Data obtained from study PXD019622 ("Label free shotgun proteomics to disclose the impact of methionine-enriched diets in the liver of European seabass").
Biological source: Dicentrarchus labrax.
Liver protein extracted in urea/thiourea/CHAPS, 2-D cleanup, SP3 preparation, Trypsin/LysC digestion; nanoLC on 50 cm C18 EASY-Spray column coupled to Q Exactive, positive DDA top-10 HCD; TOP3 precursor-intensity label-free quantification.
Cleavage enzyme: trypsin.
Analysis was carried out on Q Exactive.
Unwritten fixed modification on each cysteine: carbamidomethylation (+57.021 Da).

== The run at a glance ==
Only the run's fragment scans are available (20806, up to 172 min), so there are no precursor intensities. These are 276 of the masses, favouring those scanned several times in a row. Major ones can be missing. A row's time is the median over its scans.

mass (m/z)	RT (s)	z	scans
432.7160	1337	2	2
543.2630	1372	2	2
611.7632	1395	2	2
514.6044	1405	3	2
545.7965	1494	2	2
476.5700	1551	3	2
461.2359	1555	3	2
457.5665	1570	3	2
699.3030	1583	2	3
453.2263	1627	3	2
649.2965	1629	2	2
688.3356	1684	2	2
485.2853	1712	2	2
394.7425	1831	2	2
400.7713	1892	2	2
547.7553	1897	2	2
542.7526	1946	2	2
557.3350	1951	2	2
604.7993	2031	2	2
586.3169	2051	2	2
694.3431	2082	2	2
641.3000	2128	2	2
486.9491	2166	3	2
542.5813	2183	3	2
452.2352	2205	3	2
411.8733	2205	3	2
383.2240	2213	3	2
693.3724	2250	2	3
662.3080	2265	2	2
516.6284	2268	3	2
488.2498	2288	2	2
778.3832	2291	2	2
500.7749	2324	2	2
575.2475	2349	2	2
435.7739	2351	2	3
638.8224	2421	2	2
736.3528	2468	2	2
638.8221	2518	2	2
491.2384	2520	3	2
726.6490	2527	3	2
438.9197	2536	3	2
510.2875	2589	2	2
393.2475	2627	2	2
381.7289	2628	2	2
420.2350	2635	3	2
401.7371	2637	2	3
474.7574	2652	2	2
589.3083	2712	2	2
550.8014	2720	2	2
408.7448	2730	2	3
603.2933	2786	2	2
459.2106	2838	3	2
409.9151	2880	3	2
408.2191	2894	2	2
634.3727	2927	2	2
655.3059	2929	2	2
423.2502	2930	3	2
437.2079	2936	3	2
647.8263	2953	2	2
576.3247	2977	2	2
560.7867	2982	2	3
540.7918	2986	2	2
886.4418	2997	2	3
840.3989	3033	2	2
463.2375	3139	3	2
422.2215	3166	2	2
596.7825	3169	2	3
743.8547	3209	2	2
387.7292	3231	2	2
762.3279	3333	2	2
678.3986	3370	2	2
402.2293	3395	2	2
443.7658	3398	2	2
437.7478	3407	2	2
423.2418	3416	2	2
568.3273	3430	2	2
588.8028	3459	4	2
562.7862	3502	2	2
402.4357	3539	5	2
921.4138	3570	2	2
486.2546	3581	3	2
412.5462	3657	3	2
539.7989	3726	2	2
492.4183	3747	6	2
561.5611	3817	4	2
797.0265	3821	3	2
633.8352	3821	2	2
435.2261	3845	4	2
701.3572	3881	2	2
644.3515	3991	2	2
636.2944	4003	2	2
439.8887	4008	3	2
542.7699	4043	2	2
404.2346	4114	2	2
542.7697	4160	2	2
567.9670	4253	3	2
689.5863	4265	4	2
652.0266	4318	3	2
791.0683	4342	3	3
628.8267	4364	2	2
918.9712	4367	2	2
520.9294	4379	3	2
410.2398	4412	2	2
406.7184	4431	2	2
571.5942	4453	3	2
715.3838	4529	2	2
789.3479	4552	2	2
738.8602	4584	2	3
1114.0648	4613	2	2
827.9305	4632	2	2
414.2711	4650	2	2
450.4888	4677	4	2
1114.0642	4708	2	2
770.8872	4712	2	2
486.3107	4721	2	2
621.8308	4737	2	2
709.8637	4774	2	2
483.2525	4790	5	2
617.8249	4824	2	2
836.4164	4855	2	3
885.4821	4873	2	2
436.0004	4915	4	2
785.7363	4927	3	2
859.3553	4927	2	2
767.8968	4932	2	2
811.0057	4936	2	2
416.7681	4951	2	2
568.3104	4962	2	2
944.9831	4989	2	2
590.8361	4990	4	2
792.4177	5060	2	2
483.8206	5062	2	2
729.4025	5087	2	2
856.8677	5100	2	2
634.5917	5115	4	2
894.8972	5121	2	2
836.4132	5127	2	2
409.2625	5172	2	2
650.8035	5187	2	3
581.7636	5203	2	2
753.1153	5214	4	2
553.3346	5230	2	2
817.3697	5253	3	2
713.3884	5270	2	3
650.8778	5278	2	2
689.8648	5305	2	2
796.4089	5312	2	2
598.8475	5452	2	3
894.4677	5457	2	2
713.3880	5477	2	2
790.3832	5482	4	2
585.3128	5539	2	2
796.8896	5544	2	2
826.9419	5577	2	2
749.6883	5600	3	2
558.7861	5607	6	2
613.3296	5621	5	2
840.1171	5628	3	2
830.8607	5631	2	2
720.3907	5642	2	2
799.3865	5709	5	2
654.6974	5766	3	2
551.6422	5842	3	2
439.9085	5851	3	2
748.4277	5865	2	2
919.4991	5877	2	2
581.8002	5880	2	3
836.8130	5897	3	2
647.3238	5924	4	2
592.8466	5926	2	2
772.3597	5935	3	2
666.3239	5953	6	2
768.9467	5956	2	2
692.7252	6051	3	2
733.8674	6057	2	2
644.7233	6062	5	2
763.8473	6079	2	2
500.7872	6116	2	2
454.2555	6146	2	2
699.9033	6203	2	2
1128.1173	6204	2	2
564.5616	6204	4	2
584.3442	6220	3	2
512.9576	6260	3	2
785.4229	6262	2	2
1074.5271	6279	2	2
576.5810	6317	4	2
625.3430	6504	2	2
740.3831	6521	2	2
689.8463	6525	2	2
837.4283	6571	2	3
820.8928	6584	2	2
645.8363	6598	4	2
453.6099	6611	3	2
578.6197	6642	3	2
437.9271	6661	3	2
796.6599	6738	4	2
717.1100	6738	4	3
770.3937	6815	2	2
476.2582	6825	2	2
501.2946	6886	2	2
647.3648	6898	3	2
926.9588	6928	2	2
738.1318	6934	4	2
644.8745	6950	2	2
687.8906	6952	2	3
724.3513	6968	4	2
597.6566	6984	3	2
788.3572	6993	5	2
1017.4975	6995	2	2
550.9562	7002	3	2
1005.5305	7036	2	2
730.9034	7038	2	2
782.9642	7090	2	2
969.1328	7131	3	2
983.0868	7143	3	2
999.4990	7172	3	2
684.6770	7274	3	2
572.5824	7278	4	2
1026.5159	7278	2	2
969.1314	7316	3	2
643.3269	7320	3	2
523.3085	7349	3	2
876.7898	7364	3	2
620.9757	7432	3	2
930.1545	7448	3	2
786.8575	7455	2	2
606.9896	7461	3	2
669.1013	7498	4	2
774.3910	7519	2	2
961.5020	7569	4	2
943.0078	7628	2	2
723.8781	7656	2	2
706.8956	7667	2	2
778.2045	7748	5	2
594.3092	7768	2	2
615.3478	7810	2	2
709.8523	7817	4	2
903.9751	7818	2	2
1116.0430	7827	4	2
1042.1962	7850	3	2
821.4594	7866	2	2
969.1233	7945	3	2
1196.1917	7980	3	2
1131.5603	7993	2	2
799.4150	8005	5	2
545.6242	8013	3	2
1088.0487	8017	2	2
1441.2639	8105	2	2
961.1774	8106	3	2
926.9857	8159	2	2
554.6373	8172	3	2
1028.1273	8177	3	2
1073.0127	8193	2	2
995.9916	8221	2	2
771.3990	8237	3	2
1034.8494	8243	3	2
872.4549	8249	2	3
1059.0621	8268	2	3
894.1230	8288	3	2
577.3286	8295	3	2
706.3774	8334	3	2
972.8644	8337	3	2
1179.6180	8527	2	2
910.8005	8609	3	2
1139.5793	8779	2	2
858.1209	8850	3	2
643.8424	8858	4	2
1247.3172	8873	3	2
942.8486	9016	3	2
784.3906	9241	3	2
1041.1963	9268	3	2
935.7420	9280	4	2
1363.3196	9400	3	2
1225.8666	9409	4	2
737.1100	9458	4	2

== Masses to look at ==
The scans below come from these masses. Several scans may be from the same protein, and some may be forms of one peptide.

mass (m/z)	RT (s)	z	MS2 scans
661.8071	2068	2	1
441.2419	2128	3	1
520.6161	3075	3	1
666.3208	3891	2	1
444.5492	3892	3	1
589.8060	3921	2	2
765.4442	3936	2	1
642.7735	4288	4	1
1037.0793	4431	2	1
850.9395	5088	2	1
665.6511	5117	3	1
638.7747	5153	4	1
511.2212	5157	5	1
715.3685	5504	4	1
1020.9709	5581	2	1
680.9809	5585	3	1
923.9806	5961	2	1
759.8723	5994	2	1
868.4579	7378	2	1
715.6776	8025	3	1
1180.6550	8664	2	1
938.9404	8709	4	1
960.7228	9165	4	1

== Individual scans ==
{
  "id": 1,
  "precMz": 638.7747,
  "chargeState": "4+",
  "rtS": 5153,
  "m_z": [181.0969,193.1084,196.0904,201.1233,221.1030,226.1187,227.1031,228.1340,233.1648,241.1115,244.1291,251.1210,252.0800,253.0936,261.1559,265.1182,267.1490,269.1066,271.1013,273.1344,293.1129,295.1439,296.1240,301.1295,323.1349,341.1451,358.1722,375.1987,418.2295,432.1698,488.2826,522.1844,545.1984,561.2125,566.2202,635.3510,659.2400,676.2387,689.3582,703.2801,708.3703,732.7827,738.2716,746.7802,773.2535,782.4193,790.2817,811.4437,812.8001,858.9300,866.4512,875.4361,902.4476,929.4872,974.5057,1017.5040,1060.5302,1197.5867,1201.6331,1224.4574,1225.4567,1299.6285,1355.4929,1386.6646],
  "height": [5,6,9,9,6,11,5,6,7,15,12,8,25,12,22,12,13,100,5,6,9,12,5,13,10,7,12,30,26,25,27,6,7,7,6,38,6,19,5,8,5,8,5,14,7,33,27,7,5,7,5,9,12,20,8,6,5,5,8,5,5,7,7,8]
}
Putative peptide: MHYEDNPTDHDHMFFFLNNK
P(correct): 99%
Next best: none
Interpreted peaks: y2 at 261.16, y3 at 375.20, y4 at 488.28, y5 at 635.35, y6 at 782.42, y7 at 929.49, y8 at 1060.53, y9 at 1197.59, b2 at 269.11, b3 at 432.17, b4 at 561.21, b5 at 676.24, b6 at 790.28, b11 at 1355.49, b12^2 at 746.78, y2-NH3 at 244.13, y3-NH3 at 358.17, b6-NH3 at 773.25, b12-NH3^2 at 738.27, a2 at 241.11, internal-LN at 228.13, internal-DH at 253.09, internal-YE-CO at 265.12, internal-FF-CO at 267.15, internal-HY-CO at 273.13, internal-YE at 293.11, internal-FF at 295.14, internal-HY at 301.13, internal-YEDN at 522.18, internal-HYED at 545.20, internal-PTDHD at 566.22, internal-PTDHDH at 703.28

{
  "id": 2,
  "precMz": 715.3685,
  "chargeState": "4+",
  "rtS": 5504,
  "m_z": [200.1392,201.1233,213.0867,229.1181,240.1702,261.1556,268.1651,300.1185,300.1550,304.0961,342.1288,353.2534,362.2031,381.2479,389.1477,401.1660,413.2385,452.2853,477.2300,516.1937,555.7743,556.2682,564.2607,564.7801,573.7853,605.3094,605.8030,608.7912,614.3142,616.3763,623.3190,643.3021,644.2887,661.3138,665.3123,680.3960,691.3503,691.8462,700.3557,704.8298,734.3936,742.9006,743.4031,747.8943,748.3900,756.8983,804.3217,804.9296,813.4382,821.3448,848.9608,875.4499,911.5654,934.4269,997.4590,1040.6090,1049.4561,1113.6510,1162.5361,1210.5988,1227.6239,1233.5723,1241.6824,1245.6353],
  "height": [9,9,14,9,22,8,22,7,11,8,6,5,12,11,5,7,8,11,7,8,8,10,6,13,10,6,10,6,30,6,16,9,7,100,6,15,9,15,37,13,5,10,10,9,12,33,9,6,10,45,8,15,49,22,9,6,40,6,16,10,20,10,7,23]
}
Putative peptide: QVASHAGLHSASVPGILALDLCPSDTNK
P(correct): 99%
Next best: none
Interpreted peaks: y2 at 261.16, y3 at 362.20, y4 at 477.23, y5 at 564.26, y6 at 661.31, y7 at 821.34, y8 at 934.43, y9 at 1049.46, y10 at 1162.54, y11 at 1233.57, b12^2 at 573.79, b13 at 1245.64, b13^2 at 623.32, b15^2 at 700.36, b16^2 at 756.90, b17^2 at 813.44, b18^2 at 848.96, y6-H2O at 643.30, y6-NH3 at 644.29, y7-NH3 at 804.32, b12-H2O^2 at 564.78, b13-H2O at 1227.62, b13-H2O^2 at 614.31, b15-H2O^2 at 691.35, b15-NH3^2 at 691.85, b16-H2O^2 at 747.89, b16-NH3^2 at 748.39, b17-NH3^2 at 804.93, a2 at 200.14, internal-LD-CO at 201.12, internal-LD at 229.12, internal-PGI at 268.17, internal-PSD at 300.12, internal-ALD at 300.16, internal-PGIL at 381.25, internal-DLC at 389.15, internal-PSDT at 401.17, internal-LALD at 413.24, internal-PGILA at 452.29

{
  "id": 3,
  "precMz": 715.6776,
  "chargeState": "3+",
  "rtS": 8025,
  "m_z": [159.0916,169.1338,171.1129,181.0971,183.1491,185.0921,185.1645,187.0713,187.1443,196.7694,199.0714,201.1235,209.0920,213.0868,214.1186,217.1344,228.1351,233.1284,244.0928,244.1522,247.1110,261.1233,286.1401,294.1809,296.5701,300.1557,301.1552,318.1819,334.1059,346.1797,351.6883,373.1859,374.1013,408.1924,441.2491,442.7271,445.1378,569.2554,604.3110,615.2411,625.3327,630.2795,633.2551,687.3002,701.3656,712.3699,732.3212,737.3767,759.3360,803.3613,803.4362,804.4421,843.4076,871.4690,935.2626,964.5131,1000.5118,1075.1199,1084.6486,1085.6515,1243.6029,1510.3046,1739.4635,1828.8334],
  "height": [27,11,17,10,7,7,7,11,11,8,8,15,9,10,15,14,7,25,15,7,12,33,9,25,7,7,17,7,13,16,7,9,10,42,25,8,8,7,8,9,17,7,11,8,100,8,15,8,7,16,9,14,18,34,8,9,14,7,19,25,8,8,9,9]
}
Putative peptide: GLEM(ox)DAVAVNEEGIPYFFK
P(correct): 99%
Next best: none
Interpreted peaks: y2 at 294.18, y3 at 441.25, y4 at 604.31, y5 at 701.37, y7 at 871.47, y8 at 1000.51, y10 at 1243.60, b2 at 171.11, b3 at 300.16, b6 at 633.26, b7 at 732.32, b8 at 803.36, y16-NH3 at 1828.83, b6-CH4SO at 569.26, b6-H2O at 615.24, internal-DAV at 286.14, internal-M(ox)DA at 334.11, internal-PYF at 408.19

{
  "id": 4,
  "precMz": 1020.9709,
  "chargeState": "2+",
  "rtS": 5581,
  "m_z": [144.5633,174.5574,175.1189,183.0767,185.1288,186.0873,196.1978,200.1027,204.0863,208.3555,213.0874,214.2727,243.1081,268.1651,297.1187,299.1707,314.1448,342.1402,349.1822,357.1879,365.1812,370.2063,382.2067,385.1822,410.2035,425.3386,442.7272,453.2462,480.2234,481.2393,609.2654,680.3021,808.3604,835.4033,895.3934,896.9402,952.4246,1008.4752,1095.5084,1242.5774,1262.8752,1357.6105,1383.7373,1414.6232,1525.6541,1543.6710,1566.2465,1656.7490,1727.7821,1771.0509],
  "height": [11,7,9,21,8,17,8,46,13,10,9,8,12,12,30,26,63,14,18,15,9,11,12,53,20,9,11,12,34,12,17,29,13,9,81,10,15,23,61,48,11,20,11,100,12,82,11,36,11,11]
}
Putative peptide: AQNALEGDFSISQAEMSSR
P(correct): 99%
Next best: none
Interpreted peaks: y1 at 175.12, y3 at 349.18, y4 at 480.22, y5 at 609.27, y6 at 680.30, y7 at 808.36, y8 at 895.39, y9 at 1008.48, y10 at 1095.51, y11 at 1242.58, y12 at 1357.61, y13 at 1414.62, y14 at 1543.67, y15 at 1656.75, y16 at 1727.78, b2 at 200.10, b3 at 314.14, b4 at 385.18, y14-H2O at 1525.65, b2-NH3 at 183.08, b3-NH3 at 297.12, b5-NH3 at 481.24, a4 at 357.19, internal-AL at 185.13, internal-NA at 186.09, internal-QN at 243.11, internal-NAL at 299.17

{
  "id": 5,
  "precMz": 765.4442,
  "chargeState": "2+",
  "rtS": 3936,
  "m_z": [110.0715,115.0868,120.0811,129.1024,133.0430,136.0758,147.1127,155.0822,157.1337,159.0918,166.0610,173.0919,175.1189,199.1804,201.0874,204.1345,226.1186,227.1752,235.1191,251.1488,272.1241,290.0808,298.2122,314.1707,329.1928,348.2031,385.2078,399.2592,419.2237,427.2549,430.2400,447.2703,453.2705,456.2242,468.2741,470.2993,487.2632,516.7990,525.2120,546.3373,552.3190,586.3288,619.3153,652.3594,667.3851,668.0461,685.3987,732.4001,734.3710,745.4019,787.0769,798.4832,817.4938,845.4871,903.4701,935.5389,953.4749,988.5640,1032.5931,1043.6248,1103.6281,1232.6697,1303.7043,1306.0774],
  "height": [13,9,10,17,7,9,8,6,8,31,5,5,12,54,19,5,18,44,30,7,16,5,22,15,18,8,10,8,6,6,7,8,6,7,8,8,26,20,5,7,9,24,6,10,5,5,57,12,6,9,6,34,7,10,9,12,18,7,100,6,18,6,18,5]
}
Putative peptide: LLAEAPHIVVGTPGR
P(correct): 99%
Next best: none
Interpreted peaks: y1 at 175.12, y3 at 329.19, y4 at 430.24, y5 at 487.26, y6 at 586.33, y7 at 685.40, y8 at 798.48, y9 at 935.54, y9^2 at 468.27, y10 at 1032.59, y10^2 at 516.80, y11 at 1103.63, y11^2 at 552.32, y12 at 1232.67, y13 at 1303.70, y13^2 at 652.36, b2 at 227.18, b3 at 298.21, b4 at 427.25, b7 at 732.40, b8 at 845.49, b10 at 1043.62, y7-H2O at 667.39, a2 at 199.18, a4 at 399.26, a8 at 817.49, internal-PG at 155.08, internal-AE-CO at 173.09, internal-AE at 201.09, internal-PH at 235.12, internal-HI at 251.15, internal-AEA at 272.12, internal-LAE at 314.17, internal-PHI at 348.20, internal-LAEA at 385.21, internal-PHIV at 447.27, internal-PHIVV at 546.34, imm(H) at 110.07

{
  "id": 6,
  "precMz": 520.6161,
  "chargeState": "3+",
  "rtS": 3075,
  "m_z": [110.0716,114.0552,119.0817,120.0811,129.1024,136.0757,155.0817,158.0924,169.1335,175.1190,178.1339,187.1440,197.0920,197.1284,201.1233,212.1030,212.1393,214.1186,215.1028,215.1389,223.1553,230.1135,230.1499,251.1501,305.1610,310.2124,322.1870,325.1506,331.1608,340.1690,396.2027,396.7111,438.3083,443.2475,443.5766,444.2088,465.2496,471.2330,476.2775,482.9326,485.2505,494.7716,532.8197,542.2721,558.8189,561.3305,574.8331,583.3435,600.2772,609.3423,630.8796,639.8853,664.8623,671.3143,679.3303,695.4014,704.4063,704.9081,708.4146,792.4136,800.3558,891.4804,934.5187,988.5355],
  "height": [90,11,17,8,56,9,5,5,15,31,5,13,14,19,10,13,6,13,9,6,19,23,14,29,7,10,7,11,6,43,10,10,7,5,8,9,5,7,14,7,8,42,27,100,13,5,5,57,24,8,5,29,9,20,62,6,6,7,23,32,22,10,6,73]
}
Putative peptide: (ac)-ATQTKPVLHGYFR
P(correct): 99%
Next best: none
Interpreted peaks: y1 at 175.12, y2 at 322.19, y3 at 485.25, y4 at 542.27, y5 at 679.33, y5^2 at 340.17, y6 at 792.41, y6^2 at 396.71, y7 at 891.48, y8 at 988.54, y8^2 at 494.77, y9^2 at 558.82, y10^2 at 609.34, y12^3 at 482.93, b1 at 114.06, b2 at 215.10, b4 at 444.21, y1-NH3 at 158.09, y2-NH3 at 305.16, y11-NH3^2 at 664.86, b2-H2O at 197.09, b3-H2O at 325.15, internal-PV-CO at 169.13, internal-PV at 197.13, internal-TQ-H2O at 212.10, internal-TK-H2O at 212.14, internal-LH-CO at 223.16, internal-TQ at 230.11, internal-TK at 230.15, internal-LH at 251.15, internal-PVL at 310.21, internal-TQT at 331.16, internal-KPVL at 438.31, internal-LHGY at 471.23, imm(H) at 110.07, imm(F) at 120.08, imm(Y) at 136.08

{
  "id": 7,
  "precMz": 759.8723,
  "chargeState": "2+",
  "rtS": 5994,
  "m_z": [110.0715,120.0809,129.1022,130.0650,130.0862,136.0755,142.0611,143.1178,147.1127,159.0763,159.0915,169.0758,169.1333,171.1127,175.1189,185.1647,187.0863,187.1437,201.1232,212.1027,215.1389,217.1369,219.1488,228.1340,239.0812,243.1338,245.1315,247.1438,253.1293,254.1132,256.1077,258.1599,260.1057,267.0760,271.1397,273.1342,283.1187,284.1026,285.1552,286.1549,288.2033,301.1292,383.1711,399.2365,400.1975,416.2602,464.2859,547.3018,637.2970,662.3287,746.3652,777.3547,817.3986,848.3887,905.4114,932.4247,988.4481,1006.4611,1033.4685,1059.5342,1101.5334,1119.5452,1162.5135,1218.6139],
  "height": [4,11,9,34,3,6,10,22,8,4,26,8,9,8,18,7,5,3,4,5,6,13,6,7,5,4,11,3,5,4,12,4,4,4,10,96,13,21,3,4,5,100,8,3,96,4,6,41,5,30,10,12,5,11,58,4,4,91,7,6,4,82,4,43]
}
Putative peptide: NWVITGADDMQIR
P(correct): 99%
Next best: none
Interpreted peaks: y1 at 175.12, y2 at 288.20, y3 at 416.26, y4 at 547.30, y5 at 662.33, y6 at 777.35, y7 at 848.39, y8 at 905.41, y9 at 1006.46, y10 at 1119.55, y11 at 1218.61, b2 at 301.13, b3 at 400.20, y3-NH3 at 399.24, y9-H2O at 988.45, y10-H2O at 1101.53, b2-H2O at 283.12, b2-NH3 at 284.10, b3-NH3 at 383.17, a2 at 273.13, internal-TG at 159.08, internal-IT-CO at 187.14, internal-IT at 215.14, internal-WV-CO at 258.16, internal-MQ at 260.11, internal-WV at 286.15, imm(W) at 159.09

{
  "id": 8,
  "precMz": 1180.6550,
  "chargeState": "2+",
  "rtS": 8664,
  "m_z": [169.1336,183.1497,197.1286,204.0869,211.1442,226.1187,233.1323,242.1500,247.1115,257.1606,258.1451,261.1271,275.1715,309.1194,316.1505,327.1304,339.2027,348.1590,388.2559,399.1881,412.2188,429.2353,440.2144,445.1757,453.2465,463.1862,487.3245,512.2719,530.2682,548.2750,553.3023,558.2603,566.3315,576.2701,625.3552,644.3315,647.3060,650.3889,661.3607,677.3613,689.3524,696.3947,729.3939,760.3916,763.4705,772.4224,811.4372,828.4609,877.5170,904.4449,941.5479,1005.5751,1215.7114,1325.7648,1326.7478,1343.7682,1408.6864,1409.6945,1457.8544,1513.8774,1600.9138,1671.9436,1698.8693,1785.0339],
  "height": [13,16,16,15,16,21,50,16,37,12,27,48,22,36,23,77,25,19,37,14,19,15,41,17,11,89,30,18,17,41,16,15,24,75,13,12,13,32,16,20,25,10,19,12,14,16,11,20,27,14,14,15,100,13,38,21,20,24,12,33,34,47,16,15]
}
Putative peptide: M(ox)ISDLIASGIQPLQNLYVIQK
P(correct): 90%
Next best: none
Interpreted peaks: y2 at 275.17, y3 at 388.26, y4 at 487.32, y5 at 650.39, y6 at 763.47, y7 at 877.52, y8 at 1005.58, y10 at 1215.71, y11 at 1343.77, y13 at 1513.88, y14 at 1600.91, y15 at 1671.94, y16 at 1785.03, b2 at 261.13, b3 at 348.16, b4 at 463.19, b5 at 576.27, b6 at 689.35, b7 at 760.39, b9 at 904.44, y2-H2O at 257.16, y2-NH3 at 258.15, y11-NH3 at 1326.75, b2-CH4SO at 197.13, b4-CH4SO at 399.19, b4-H2O at 445.18, b5-CH4SO at 512.27, b5-H2O at 558.26, b6-CH4SO at 625.36, b7-CH4SO at 696.39, a2 at 233.13, a5 at 548.28, a6 at 661.36, internal-PL-CO at 183.15, internal-PL at 211.14, internal-QP at 226.12, internal-IQ at 242.15, internal-ISD at 316.15, internal-IQP at 339.20, internal-ISDL at 429.24, internal-PLQN at 453.25, internal-PLQNL at 566.33, internal-PLQNLY at 729.39

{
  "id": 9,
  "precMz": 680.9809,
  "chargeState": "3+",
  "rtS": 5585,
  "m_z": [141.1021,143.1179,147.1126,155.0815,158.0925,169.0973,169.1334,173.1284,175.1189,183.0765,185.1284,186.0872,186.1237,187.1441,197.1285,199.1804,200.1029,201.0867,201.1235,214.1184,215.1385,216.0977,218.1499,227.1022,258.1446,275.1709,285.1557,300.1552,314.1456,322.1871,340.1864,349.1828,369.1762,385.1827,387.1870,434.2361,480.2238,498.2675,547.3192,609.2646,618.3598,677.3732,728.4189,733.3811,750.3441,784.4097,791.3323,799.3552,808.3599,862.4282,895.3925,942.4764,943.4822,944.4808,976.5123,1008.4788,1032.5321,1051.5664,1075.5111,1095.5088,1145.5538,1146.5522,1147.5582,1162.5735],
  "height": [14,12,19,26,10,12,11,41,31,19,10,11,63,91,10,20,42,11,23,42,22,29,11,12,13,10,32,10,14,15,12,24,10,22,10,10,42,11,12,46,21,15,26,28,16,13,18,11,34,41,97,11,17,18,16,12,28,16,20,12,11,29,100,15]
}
Same neutral mass as scan 4, in a different charge state and at about the same time. Shared peaks include scan 4's y1, y3, y4, y5, y7, y8, y9 and y10.
Putative peptide: AQNALEGDFSISQAEMSSR
P(correct): 99%
Next best: none
Interpreted peaks: y1 at 175.12, y3 at 349.18, y4 at 480.22, y5 at 609.26, y7 at 808.36, y8 at 895.39, y9 at 1008.48, y10 at 1095.51, b2 at 200.10, b3 at 314.15, b4 at 385.18, b5 at 498.27, b8 at 799.36, b11 at 1146.55, y1-NH3 at 158.09, y7-NH3 at 791.33, b2-NH3 at 183.08, internal-LEG at 300.16

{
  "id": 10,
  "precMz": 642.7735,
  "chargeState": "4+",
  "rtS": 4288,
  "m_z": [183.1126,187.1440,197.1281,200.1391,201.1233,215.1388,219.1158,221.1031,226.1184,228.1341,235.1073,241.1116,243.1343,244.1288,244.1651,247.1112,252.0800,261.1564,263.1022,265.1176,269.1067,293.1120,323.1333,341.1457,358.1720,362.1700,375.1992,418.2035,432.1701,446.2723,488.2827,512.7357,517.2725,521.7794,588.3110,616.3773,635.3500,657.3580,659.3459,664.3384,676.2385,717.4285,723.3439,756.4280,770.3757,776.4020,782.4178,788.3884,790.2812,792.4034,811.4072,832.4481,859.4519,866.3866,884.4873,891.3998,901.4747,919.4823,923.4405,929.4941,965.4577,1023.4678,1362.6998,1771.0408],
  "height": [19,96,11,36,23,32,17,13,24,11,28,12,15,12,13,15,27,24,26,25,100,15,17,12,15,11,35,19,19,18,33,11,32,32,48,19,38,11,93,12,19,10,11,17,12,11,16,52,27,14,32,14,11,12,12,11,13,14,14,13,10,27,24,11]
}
Compared with scan 1, this peptide measures about 16.00 Da heavier. Recurring here: that scan's b5, b6, y2, y3, y4, y5, y6 and y7.
Putative peptide: MHYEDNPTDHDHM(ox)FFFLNNK
P(correct): 99%
Next best: none
Interpreted peaks: y2 at 261.16, y3 at 375.20, y4 at 488.28, y5 at 635.35, y6 at 782.42, y7 at 929.49, b2 at 269.11, b3 at 432.17, b5 at 676.24, b6 at 790.28, y2-NH3 at 244.13, y3-NH3 at 358.17, a2 at 241.11
Likely co-fragmented peptide: TLEQHNWNIEAAVQDR (3+), giving b2 at 215.14, y3 at 418.20, y4 at 517.27, y5 at 588.31, y6 at 659.35, b6 at 723.34, y7 at 788.39, y8 at 901.47, b8 at 1023.47

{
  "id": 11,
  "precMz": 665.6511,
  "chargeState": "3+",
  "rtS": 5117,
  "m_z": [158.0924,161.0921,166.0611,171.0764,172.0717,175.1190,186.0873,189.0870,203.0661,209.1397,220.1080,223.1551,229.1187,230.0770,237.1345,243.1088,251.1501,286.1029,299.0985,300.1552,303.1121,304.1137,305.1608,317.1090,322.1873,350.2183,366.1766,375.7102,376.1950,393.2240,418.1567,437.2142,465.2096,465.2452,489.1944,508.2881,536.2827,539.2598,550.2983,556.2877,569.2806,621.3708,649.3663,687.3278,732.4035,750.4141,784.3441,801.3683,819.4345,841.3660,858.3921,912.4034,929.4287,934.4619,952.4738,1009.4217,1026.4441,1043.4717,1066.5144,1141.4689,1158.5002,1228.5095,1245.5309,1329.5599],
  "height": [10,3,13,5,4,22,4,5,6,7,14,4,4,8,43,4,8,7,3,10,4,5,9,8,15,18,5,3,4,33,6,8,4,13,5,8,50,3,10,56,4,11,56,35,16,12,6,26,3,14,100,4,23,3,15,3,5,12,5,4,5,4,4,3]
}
Putative peptide: VHLDAITSDNAGNMYAFR
P(correct): 99%
Next best: none
Interpreted peaks: y1 at 175.12, y2 at 322.19, y3 at 393.22, y4 at 556.29, y5 at 687.33, y6 at 801.37, y7 at 858.39, y8 at 929.43, y9 at 1043.47, y10 at 1158.50, y11 at 1245.53, b2 at 237.13, b3 at 350.22, b4 at 465.25, b5 at 536.28, b6 at 649.37, b7 at 750.41, b7^2 at 375.71, b9 at 952.47, b10 at 1066.51, b11^2 at 569.28, y1-NH3 at 158.09, y2-NH3 at 305.16, y3-NH3 at 376.20, y4-NH3 at 539.26, y6-NH3 at 784.34, y7-NH3 at 841.37, y8-NH3 at 912.40, y9-NH3 at 1026.44, y10-NH3 at 1141.47, y11-NH3 at 1228.51, y12-NH3 at 1329.56, b7-H2O at 732.40, b8-H2O at 819.43, b9-H2O at 934.46, a2 at 209.14, a5 at 508.29, a6 at 621.37, internal-TS-CO at 161.09, internal-TS-H2O at 171.08, internal-GN at 172.07, internal-NA at 186.09, internal-TS at 189.09, internal-SD at 203.07, internal-HL-CO at 223.16, internal-LD at 229.12, internal-DN at 230.08, internal-NAG at 243.11, internal-HL at 251.15, internal-TSD-H2O at 286.10, internal-SDN-H2O at 299.10, internal-LDA at 300.16, internal-GNM at 303.11, internal-TSD at 304.11, internal-SDN at 317.11, internal-HLD at 366.18, internal-TSDN at 418.16, internal-HLDA at 437.21

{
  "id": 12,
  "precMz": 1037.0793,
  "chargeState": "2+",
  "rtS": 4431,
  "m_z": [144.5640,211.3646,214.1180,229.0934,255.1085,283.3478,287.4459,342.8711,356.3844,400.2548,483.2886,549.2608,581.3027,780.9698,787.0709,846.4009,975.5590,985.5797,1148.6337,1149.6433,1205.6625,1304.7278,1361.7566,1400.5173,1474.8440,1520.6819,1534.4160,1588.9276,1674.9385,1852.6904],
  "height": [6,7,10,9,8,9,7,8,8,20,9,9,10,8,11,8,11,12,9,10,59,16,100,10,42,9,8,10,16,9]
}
Putative peptide: VNNASLIGVGYTQSLRPGVK
P(correct): 90%
Next best: none
Interpreted peaks: y4 at 400.25, y9 at 985.58, y10 at 1148.63, y11 at 1205.66, y12 at 1304.73, y13 at 1361.76, y14 at 1474.84, y16 at 1674.94, b2 at 214.12, b6-H2O at 581.30, internal-NN at 229.09, y10 iso1 at 1149.64

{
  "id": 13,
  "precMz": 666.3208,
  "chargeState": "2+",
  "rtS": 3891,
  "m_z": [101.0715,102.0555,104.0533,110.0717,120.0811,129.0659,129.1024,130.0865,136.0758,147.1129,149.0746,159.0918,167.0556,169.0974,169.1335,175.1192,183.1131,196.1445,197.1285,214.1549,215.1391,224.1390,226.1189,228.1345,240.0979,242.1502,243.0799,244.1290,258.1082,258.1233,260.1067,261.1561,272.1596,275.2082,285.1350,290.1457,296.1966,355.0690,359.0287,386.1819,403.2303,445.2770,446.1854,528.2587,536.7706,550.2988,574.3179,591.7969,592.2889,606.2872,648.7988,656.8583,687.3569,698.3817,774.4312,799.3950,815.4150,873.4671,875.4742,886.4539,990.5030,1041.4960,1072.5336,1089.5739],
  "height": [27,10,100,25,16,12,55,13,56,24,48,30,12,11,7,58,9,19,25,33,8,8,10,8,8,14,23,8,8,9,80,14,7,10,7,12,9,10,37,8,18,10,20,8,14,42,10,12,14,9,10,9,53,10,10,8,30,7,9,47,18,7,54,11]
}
Putative peptide: MQWAQHFIDR
P(correct): 99%
Next best: none
Interpreted peaks: y1 at 175.12, y2 at 290.15, y3 at 403.23, y4 at 550.30, y5 at 687.36, y6 at 815.42, y7 at 886.45, y8 at 1072.53, y8^2 at 536.77, b2 at 260.11, b3 at 446.19, y8-NH3^2 at 528.26, y9-H2O^2 at 591.80, y9-NH3^2 at 592.29, b2-NH3 at 243.08, internal-WA at 258.12, internal-HF at 285.14, internal-QWA at 386.18, imm(Q) at 101.07, imm(M) at 104.05, imm(H) at 110.07, imm(F) at 120.08, imm(W) at 159.09

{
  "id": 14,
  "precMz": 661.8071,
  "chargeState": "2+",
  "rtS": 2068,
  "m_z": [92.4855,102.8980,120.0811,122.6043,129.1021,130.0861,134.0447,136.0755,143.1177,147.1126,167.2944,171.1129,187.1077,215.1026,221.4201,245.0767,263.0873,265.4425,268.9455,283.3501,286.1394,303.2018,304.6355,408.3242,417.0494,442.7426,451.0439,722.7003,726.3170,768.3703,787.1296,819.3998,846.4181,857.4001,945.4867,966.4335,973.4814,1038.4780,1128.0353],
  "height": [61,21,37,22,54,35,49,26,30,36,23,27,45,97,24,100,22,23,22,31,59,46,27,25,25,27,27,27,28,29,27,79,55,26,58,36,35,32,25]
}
Putative peptide: VDAAM(ox)CNIEGVK
P(correct): 99%
Next best: none
Interpreted peaks: y1 at 147.11, y3 at 303.20, y7 at 819.40, y8 at 966.43, b2 at 215.10, b3 at 286.14, y1-H2O at 129.10, y1-NH3 at 130.09, y9-CH4SO at 973.48, a2 at 187.11

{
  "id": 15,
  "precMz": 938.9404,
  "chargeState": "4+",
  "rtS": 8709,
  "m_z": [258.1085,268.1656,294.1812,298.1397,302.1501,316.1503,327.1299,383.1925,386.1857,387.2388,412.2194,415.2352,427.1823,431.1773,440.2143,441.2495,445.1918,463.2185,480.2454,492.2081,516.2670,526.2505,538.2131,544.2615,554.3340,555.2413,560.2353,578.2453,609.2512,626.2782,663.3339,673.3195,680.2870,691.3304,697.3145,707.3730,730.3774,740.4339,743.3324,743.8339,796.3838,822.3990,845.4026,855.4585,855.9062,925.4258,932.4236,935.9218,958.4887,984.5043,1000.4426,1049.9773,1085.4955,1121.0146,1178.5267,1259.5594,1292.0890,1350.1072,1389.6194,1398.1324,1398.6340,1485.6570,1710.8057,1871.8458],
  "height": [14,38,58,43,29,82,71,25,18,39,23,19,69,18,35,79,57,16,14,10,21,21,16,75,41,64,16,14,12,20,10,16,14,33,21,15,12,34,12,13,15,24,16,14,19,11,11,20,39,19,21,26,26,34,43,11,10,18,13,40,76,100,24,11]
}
Putative peptide: DISEVFPGIPDNLDAAVECPKPECDEDSVIFFK
P(correct): 99%
Next best: none
Interpreted peaks: y2 at 294.18, y3 at 441.25, y4 at 554.33, y6 at 740.43, y7 at 855.46, y8 at 984.50, y10 at 1259.56, y12 at 1485.66, y12^2 at 743.33, y14 at 1710.81, y14^2 at 855.91, y15^2 at 935.92, y16^2 at 1000.44, y17^2 at 1049.98, y18^2 at 1085.50, y19^2 at 1121.01, y20^2 at 1178.53, y22^2 at 1292.09, y24^2 at 1398.13, y24^3 at 932.42, b3 at 316.15, b4 at 445.19, b5 at 544.26, b6 at 691.33, b8 at 845.40, b9 at 958.49, y24-NH3^2 at 1389.62, b3-H2O at 298.14, b4-H2O at 427.18, b5-H2O at 526.25, b6-H2O at 673.32, a5 at 516.27, a6 at 663.33, internal-DAA at 258.11, internal-PGI at 268.17, internal-FPG at 302.15, internal-PDN at 327.13, internal-GIPD at 383.19, internal-CPK at 386.19, internal-FPGI at 415.24, internal-EDSV at 431.18, internal-IPDN at 440.21, internal-SEVF at 463.22, internal-PGIPD at 480.25, internal-PDNLD at 555.24, internal-PDNLDA at 626.28, y12^2 iso1 at 743.83, y24^2 iso1 at 1398.63

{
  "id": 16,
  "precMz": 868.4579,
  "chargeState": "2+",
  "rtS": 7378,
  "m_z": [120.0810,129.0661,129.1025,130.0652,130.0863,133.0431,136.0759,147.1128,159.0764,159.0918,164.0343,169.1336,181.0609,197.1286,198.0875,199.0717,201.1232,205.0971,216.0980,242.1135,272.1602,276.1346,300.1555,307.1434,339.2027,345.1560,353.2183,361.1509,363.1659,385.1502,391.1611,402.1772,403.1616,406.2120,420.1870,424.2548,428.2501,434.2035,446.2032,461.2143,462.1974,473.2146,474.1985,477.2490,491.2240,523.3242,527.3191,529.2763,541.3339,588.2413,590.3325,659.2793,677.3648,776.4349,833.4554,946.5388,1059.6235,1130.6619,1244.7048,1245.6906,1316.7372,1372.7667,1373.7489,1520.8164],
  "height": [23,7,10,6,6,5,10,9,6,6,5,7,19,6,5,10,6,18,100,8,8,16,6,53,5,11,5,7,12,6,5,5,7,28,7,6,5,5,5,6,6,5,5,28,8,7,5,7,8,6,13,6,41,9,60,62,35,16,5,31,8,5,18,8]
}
Putative peptide: no peptide assigned

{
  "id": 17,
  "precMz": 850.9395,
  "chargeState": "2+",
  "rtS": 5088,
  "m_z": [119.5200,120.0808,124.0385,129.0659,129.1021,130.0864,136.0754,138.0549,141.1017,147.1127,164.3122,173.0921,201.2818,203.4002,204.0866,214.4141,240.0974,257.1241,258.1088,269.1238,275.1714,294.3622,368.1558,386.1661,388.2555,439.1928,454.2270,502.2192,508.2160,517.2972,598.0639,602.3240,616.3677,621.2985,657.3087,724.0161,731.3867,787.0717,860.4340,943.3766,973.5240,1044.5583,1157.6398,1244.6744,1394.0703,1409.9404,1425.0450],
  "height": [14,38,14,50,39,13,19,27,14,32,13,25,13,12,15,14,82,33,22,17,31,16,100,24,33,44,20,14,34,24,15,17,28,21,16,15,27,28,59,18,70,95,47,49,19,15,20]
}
Putative peptide: EQQASLALEDVELQK
P(correct): 99%
Next best: none
Interpreted peaks: y1 at 147.11, y2 at 275.17, y3 at 388.26, y4 at 517.30, y5 at 616.37, y6 at 731.39, y7 at 860.43, y8 at 973.52, y9 at 1044.56, y10 at 1157.64, y11 at 1244.67, b2 at 258.11, b3 at 386.17, y1-H2O at 129.10, y1-NH3 at 130.09, b2-H2O at 240.10, b3-H2O at 368.16, b4-H2O at 439.19, internal-QQ at 257.12

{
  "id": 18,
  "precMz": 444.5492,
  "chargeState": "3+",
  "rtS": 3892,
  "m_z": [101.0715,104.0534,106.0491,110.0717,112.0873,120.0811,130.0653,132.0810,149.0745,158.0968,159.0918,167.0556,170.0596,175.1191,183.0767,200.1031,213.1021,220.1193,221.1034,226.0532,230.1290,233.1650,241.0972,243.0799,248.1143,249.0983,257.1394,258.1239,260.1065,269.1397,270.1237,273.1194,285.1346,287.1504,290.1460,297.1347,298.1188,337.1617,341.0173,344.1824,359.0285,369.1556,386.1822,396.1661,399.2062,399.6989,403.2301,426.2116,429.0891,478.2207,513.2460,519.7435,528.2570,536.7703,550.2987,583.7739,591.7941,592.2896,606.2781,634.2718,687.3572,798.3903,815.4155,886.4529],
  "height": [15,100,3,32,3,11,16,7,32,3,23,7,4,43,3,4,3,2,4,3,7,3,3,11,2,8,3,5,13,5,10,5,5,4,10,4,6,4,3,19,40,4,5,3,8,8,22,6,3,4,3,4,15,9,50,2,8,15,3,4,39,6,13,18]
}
Same neutral mass as scan 13, at another charge and at about the same time. Recurring here: scan 13's y1, y2, y3, y4, y5, y6, y7 and y8^2.
Putative peptide: MQWAQHFIDR
P(correct): 99%
Next best: none
Interpreted peaks: y1 at 175.12, y2 at 290.15, y3 at 403.23, y4 at 550.30, y5 at 687.36, y5^2 at 344.18, y6 at 815.42, y7 at 886.45, y8^2 at 536.77, b2 at 260.11, y2-NH3 at 273.12, y6-NH3 at 798.39, y6-H2O^2 at 399.21, y6-NH3^2 at 399.70, y8-NH3^2 at 528.26, y9-H2O^2 at 591.79, y9-NH3^2 at 592.29, b2-NH3 at 243.08, internal-AQ at 200.10, internal-WA-CO at 230.13, internal-HF-CO at 257.14, internal-WA at 258.12, internal-HF at 285.13, internal-AQH at 337.16, internal-QWA at 386.18, internal-HFID at 513.25, imm(Q) at 101.07, imm(M) at 104.05, imm(H) at 110.07, imm(R-NH3) at 112.09, imm(F) at 120.08, imm(W) at 159.09

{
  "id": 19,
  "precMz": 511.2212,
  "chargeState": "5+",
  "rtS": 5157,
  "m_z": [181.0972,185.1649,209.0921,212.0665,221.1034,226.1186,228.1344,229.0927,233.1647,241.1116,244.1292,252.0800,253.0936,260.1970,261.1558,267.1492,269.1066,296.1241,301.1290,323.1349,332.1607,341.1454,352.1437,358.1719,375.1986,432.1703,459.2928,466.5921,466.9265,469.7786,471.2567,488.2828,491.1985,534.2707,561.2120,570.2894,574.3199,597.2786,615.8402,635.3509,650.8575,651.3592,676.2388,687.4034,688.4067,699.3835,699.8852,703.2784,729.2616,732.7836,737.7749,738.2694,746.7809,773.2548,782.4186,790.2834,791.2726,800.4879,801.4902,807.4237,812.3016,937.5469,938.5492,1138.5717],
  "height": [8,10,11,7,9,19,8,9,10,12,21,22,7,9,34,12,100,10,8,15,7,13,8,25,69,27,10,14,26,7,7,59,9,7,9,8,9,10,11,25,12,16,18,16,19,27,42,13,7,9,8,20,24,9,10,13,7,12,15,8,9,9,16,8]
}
The same neutral mass as scan 1, at another charge and at about the same time. Shared peaks include that scan's b5, b6, b12^2, y2, y3, y4, y5 and y6.
Putative peptide: MHYEDNPTDHDHMFFFLNNK
P(correct): 99%
Next best: none
Interpreted peaks: y2 at 261.16, y3 at 375.20, y4 at 488.28, y5 at 635.35, y6 at 782.42, b2 at 269.11, b3 at 432.17, b4 at 561.21, b5 at 676.24, b6 at 790.28, b12^2 at 746.78, b13^2 at 812.30, y2-NH3 at 244.13, y3-NH3 at 358.17, y4-NH3 at 471.26, b6-NH3 at 773.25, b12-H2O^2 at 737.77, b12-NH3^2 at 738.27, a2 at 241.11, internal-LN at 228.13, internal-NN at 229.09, internal-DH at 253.09, internal-HY at 301.13, internal-PTDHDH at 703.28

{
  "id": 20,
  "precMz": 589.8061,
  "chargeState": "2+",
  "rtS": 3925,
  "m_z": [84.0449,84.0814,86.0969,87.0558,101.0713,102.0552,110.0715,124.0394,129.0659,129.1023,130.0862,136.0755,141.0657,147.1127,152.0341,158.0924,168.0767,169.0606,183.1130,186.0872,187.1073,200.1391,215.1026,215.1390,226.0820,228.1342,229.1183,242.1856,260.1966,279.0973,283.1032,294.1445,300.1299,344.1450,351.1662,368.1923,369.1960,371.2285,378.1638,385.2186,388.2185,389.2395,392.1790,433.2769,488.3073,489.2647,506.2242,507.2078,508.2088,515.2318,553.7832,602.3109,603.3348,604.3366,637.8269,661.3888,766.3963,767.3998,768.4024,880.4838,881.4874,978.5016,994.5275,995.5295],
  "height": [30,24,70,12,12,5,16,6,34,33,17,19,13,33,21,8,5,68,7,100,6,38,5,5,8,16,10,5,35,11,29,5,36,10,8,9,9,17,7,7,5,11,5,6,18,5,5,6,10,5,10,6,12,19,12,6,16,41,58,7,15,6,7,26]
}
Putative peptide: GQNIYDVELK
P(correct): 99%
Next best: none
Interpreted peaks: y1 at 147.11, y2 at 260.20, y3 at 389.24, y4 at 488.31, y5 at 603.33, y6 at 766.40, b2 at 186.09, b3 at 300.13, y1-H2O at 129.10, y1-NH3 at 130.09, y2-H2O at 242.19, y3-H2O at 371.23, b2-H2O at 168.08, b2-NH3 at 169.06, b3-NH3 at 283.10, a2 at 158.09, internal-DV-CO at 187.11, internal-NI-CO at 200.14, internal-DV at 215.10, internal-NI at 228.13, internal-VE at 229.12, internal-YD at 279.10, internal-DVE at 344.15, internal-YDV at 378.16, internal-IYD at 392.18, internal-NIYD at 506.22, internal-YDVE at 507.21, imm(E-H2O) at 84.04, imm(K-NH3) at 84.08, imm(L/I) at 86.10, imm(N) at 87.06, imm(Q) at 101.07, imm(E) at 102.06, imm(Y) at 136.08

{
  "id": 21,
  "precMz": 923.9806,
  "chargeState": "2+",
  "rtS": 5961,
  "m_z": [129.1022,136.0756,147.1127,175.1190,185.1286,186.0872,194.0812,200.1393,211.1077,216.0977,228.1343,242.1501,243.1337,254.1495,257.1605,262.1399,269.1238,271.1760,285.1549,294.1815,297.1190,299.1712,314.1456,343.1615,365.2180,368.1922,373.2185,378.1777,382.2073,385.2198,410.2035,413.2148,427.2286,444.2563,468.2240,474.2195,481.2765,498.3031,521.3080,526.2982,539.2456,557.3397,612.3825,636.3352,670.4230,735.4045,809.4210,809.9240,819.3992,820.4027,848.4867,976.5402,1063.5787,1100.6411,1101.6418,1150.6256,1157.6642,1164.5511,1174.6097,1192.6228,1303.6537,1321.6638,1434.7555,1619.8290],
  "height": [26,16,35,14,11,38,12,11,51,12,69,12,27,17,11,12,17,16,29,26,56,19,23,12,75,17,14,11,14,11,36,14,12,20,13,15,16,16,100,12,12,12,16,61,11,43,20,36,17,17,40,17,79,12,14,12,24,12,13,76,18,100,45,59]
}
Putative peptide: VQGGALEESQLVDGVAFK
P(correct): 99%
Next best: none
Interpreted peaks: y1 at 147.11, y2 at 294.18, y3 at 365.22, y5 at 521.31, y6 at 636.34, y7 at 735.40, y8 at 848.49, y9 at 976.54, y10 at 1063.58, y11 at 1192.62, y12 at 1321.66, y13 at 1434.76, y16 at 1619.83, b2 at 228.13, b3 at 285.15, b5 at 413.21, b6 at 526.30, y1-H2O at 129.10, y11-H2O at 1174.61, y12-H2O at 1303.65, b2-NH3 at 211.11, a2 at 200.14, a3 at 257.16, a5 at 385.22, a6 at 498.30, internal-AL at 185.13, internal-QG at 186.09, internal-SQ at 216.10, internal-QL at 242.15, internal-LE at 243.13, internal-GGAL at 299.17, internal-QGGA at 314.15, internal-DGVA at 343.16

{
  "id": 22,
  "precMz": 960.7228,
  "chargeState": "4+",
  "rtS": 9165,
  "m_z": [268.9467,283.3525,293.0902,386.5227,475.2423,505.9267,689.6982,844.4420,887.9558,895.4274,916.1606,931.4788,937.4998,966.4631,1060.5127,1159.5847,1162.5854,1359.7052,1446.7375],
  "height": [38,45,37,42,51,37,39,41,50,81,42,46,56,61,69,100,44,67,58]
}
Putative peptide: EVAETSMYNLLETDIEQVSQLSSLVESQLQYHR
P(correct): 90%
Next best: none
Interpreted peaks: y3 at 475.24, y6 at 844.44, y7 at 931.48, y8 at 1060.51, y9 at 1159.58, y11 at 1359.71, y12 at 1446.74, y15^2 at 887.96, y16^2 at 937.50

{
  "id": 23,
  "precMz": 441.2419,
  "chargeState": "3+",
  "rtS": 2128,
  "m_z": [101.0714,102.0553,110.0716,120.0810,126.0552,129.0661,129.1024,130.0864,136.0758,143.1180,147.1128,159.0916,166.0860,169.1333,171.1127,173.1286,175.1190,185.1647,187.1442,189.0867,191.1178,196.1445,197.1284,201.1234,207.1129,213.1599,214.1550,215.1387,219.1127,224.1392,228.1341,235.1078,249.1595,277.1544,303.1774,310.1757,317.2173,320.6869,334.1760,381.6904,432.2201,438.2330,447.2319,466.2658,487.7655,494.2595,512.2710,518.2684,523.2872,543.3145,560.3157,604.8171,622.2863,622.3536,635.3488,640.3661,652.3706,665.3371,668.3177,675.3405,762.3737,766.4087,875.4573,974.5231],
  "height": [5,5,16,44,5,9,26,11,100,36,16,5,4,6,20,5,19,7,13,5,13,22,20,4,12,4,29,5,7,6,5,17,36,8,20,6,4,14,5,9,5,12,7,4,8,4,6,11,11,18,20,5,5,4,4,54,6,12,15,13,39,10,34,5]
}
Putative peptide: LYAVLSDKEQR
P(correct): 99%
Next best: none
Interpreted peaks: y1 at 175.12, y2 at 303.18, y3 at 432.22, y4 at 560.32, y5 at 675.34, y6 at 762.37, y6^2 at 381.69, y7 at 875.46, y7^2 at 438.23, y8 at 974.52, y8^2 at 487.77, y9^2 at 523.29, y10^2 at 604.82, b2 at 277.15, a2 at 249.16, internal-YAV at 334.18, imm(Q) at 101.07, imm(E) at 102.06, imm(Y) at 136.08

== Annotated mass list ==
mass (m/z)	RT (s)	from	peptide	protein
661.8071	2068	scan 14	VDAAM(ox)CNIEGVK	Wap65
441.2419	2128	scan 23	LYAVLSDKEQR	dnajc9
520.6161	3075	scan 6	(ac)-ATQTKPVLHGYFR	gstz1
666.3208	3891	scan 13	MQWAQHFIDR	gstz1
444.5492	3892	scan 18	MQWAQHFIDR	gstz1
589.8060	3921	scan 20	GQNIYDVELK	Wap65
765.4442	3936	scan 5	LLAEAPHIVVGTPGR	RNA helicase (A0A8C4EDY4)
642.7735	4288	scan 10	MHYEDNPTDHDHM(ox)FFFLNNK	Wap65
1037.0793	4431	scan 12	VNNASLIGVGYTQSLRPGVK	Non-selective voltage-gated ion channel VDAC3 (A0A8P4JWA1)
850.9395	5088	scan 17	EQQASLALEDVELQK	golga4
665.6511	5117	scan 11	VHLDAITSDNAGNMYAFR	Wap65
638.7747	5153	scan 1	MHYEDNPTDHDHMFFFLNNK	Wap65
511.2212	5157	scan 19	MHYEDNPTDHDHMFFFLNNK	Wap65
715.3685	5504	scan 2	QVASHAGLHSASVPGILALDLCPSDTNK	prpf19
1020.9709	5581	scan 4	AQNALEGDFSISQAEMSSR	abcf1
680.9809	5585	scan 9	AQNALEGDFSISQAEMSSR	abcf1
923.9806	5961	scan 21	VQGGALEESQLVDGVAFK	cct7
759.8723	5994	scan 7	NWVITGADDMQIR	copb2
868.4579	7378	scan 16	not assigned	-
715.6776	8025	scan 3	GLEM(ox)DAVAVNEEGIPYFFK	Wap65
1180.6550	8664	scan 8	M(ox)ISDLIASGIQPLQNLYVIQK	gstz1
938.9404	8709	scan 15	DISEVFPGIPDNLDAAVECPKPECDEDSVIFFK	Wap65
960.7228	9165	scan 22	EVAETSMYNLLETDIEQVSQLSSLVESQLQYHR	sh3gl1b

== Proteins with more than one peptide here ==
- Scans 1, 3, 10, 11, 14, 15, 19 and 20: 6 peptides of Hemopexin (Wap65, A1YTM9). These scans cover residues 33-51, 88-107, 123-155, 241-258, 352-361 and 379-390 of its 427 residues.
- Scans 6, 8, 13 and 18: 3 peptides of Maleylacetoacetate isomerase (gstz1, A0A8P4G375). These scans cover residues 2-14, 102-122 and 128-137 of its 216 residues.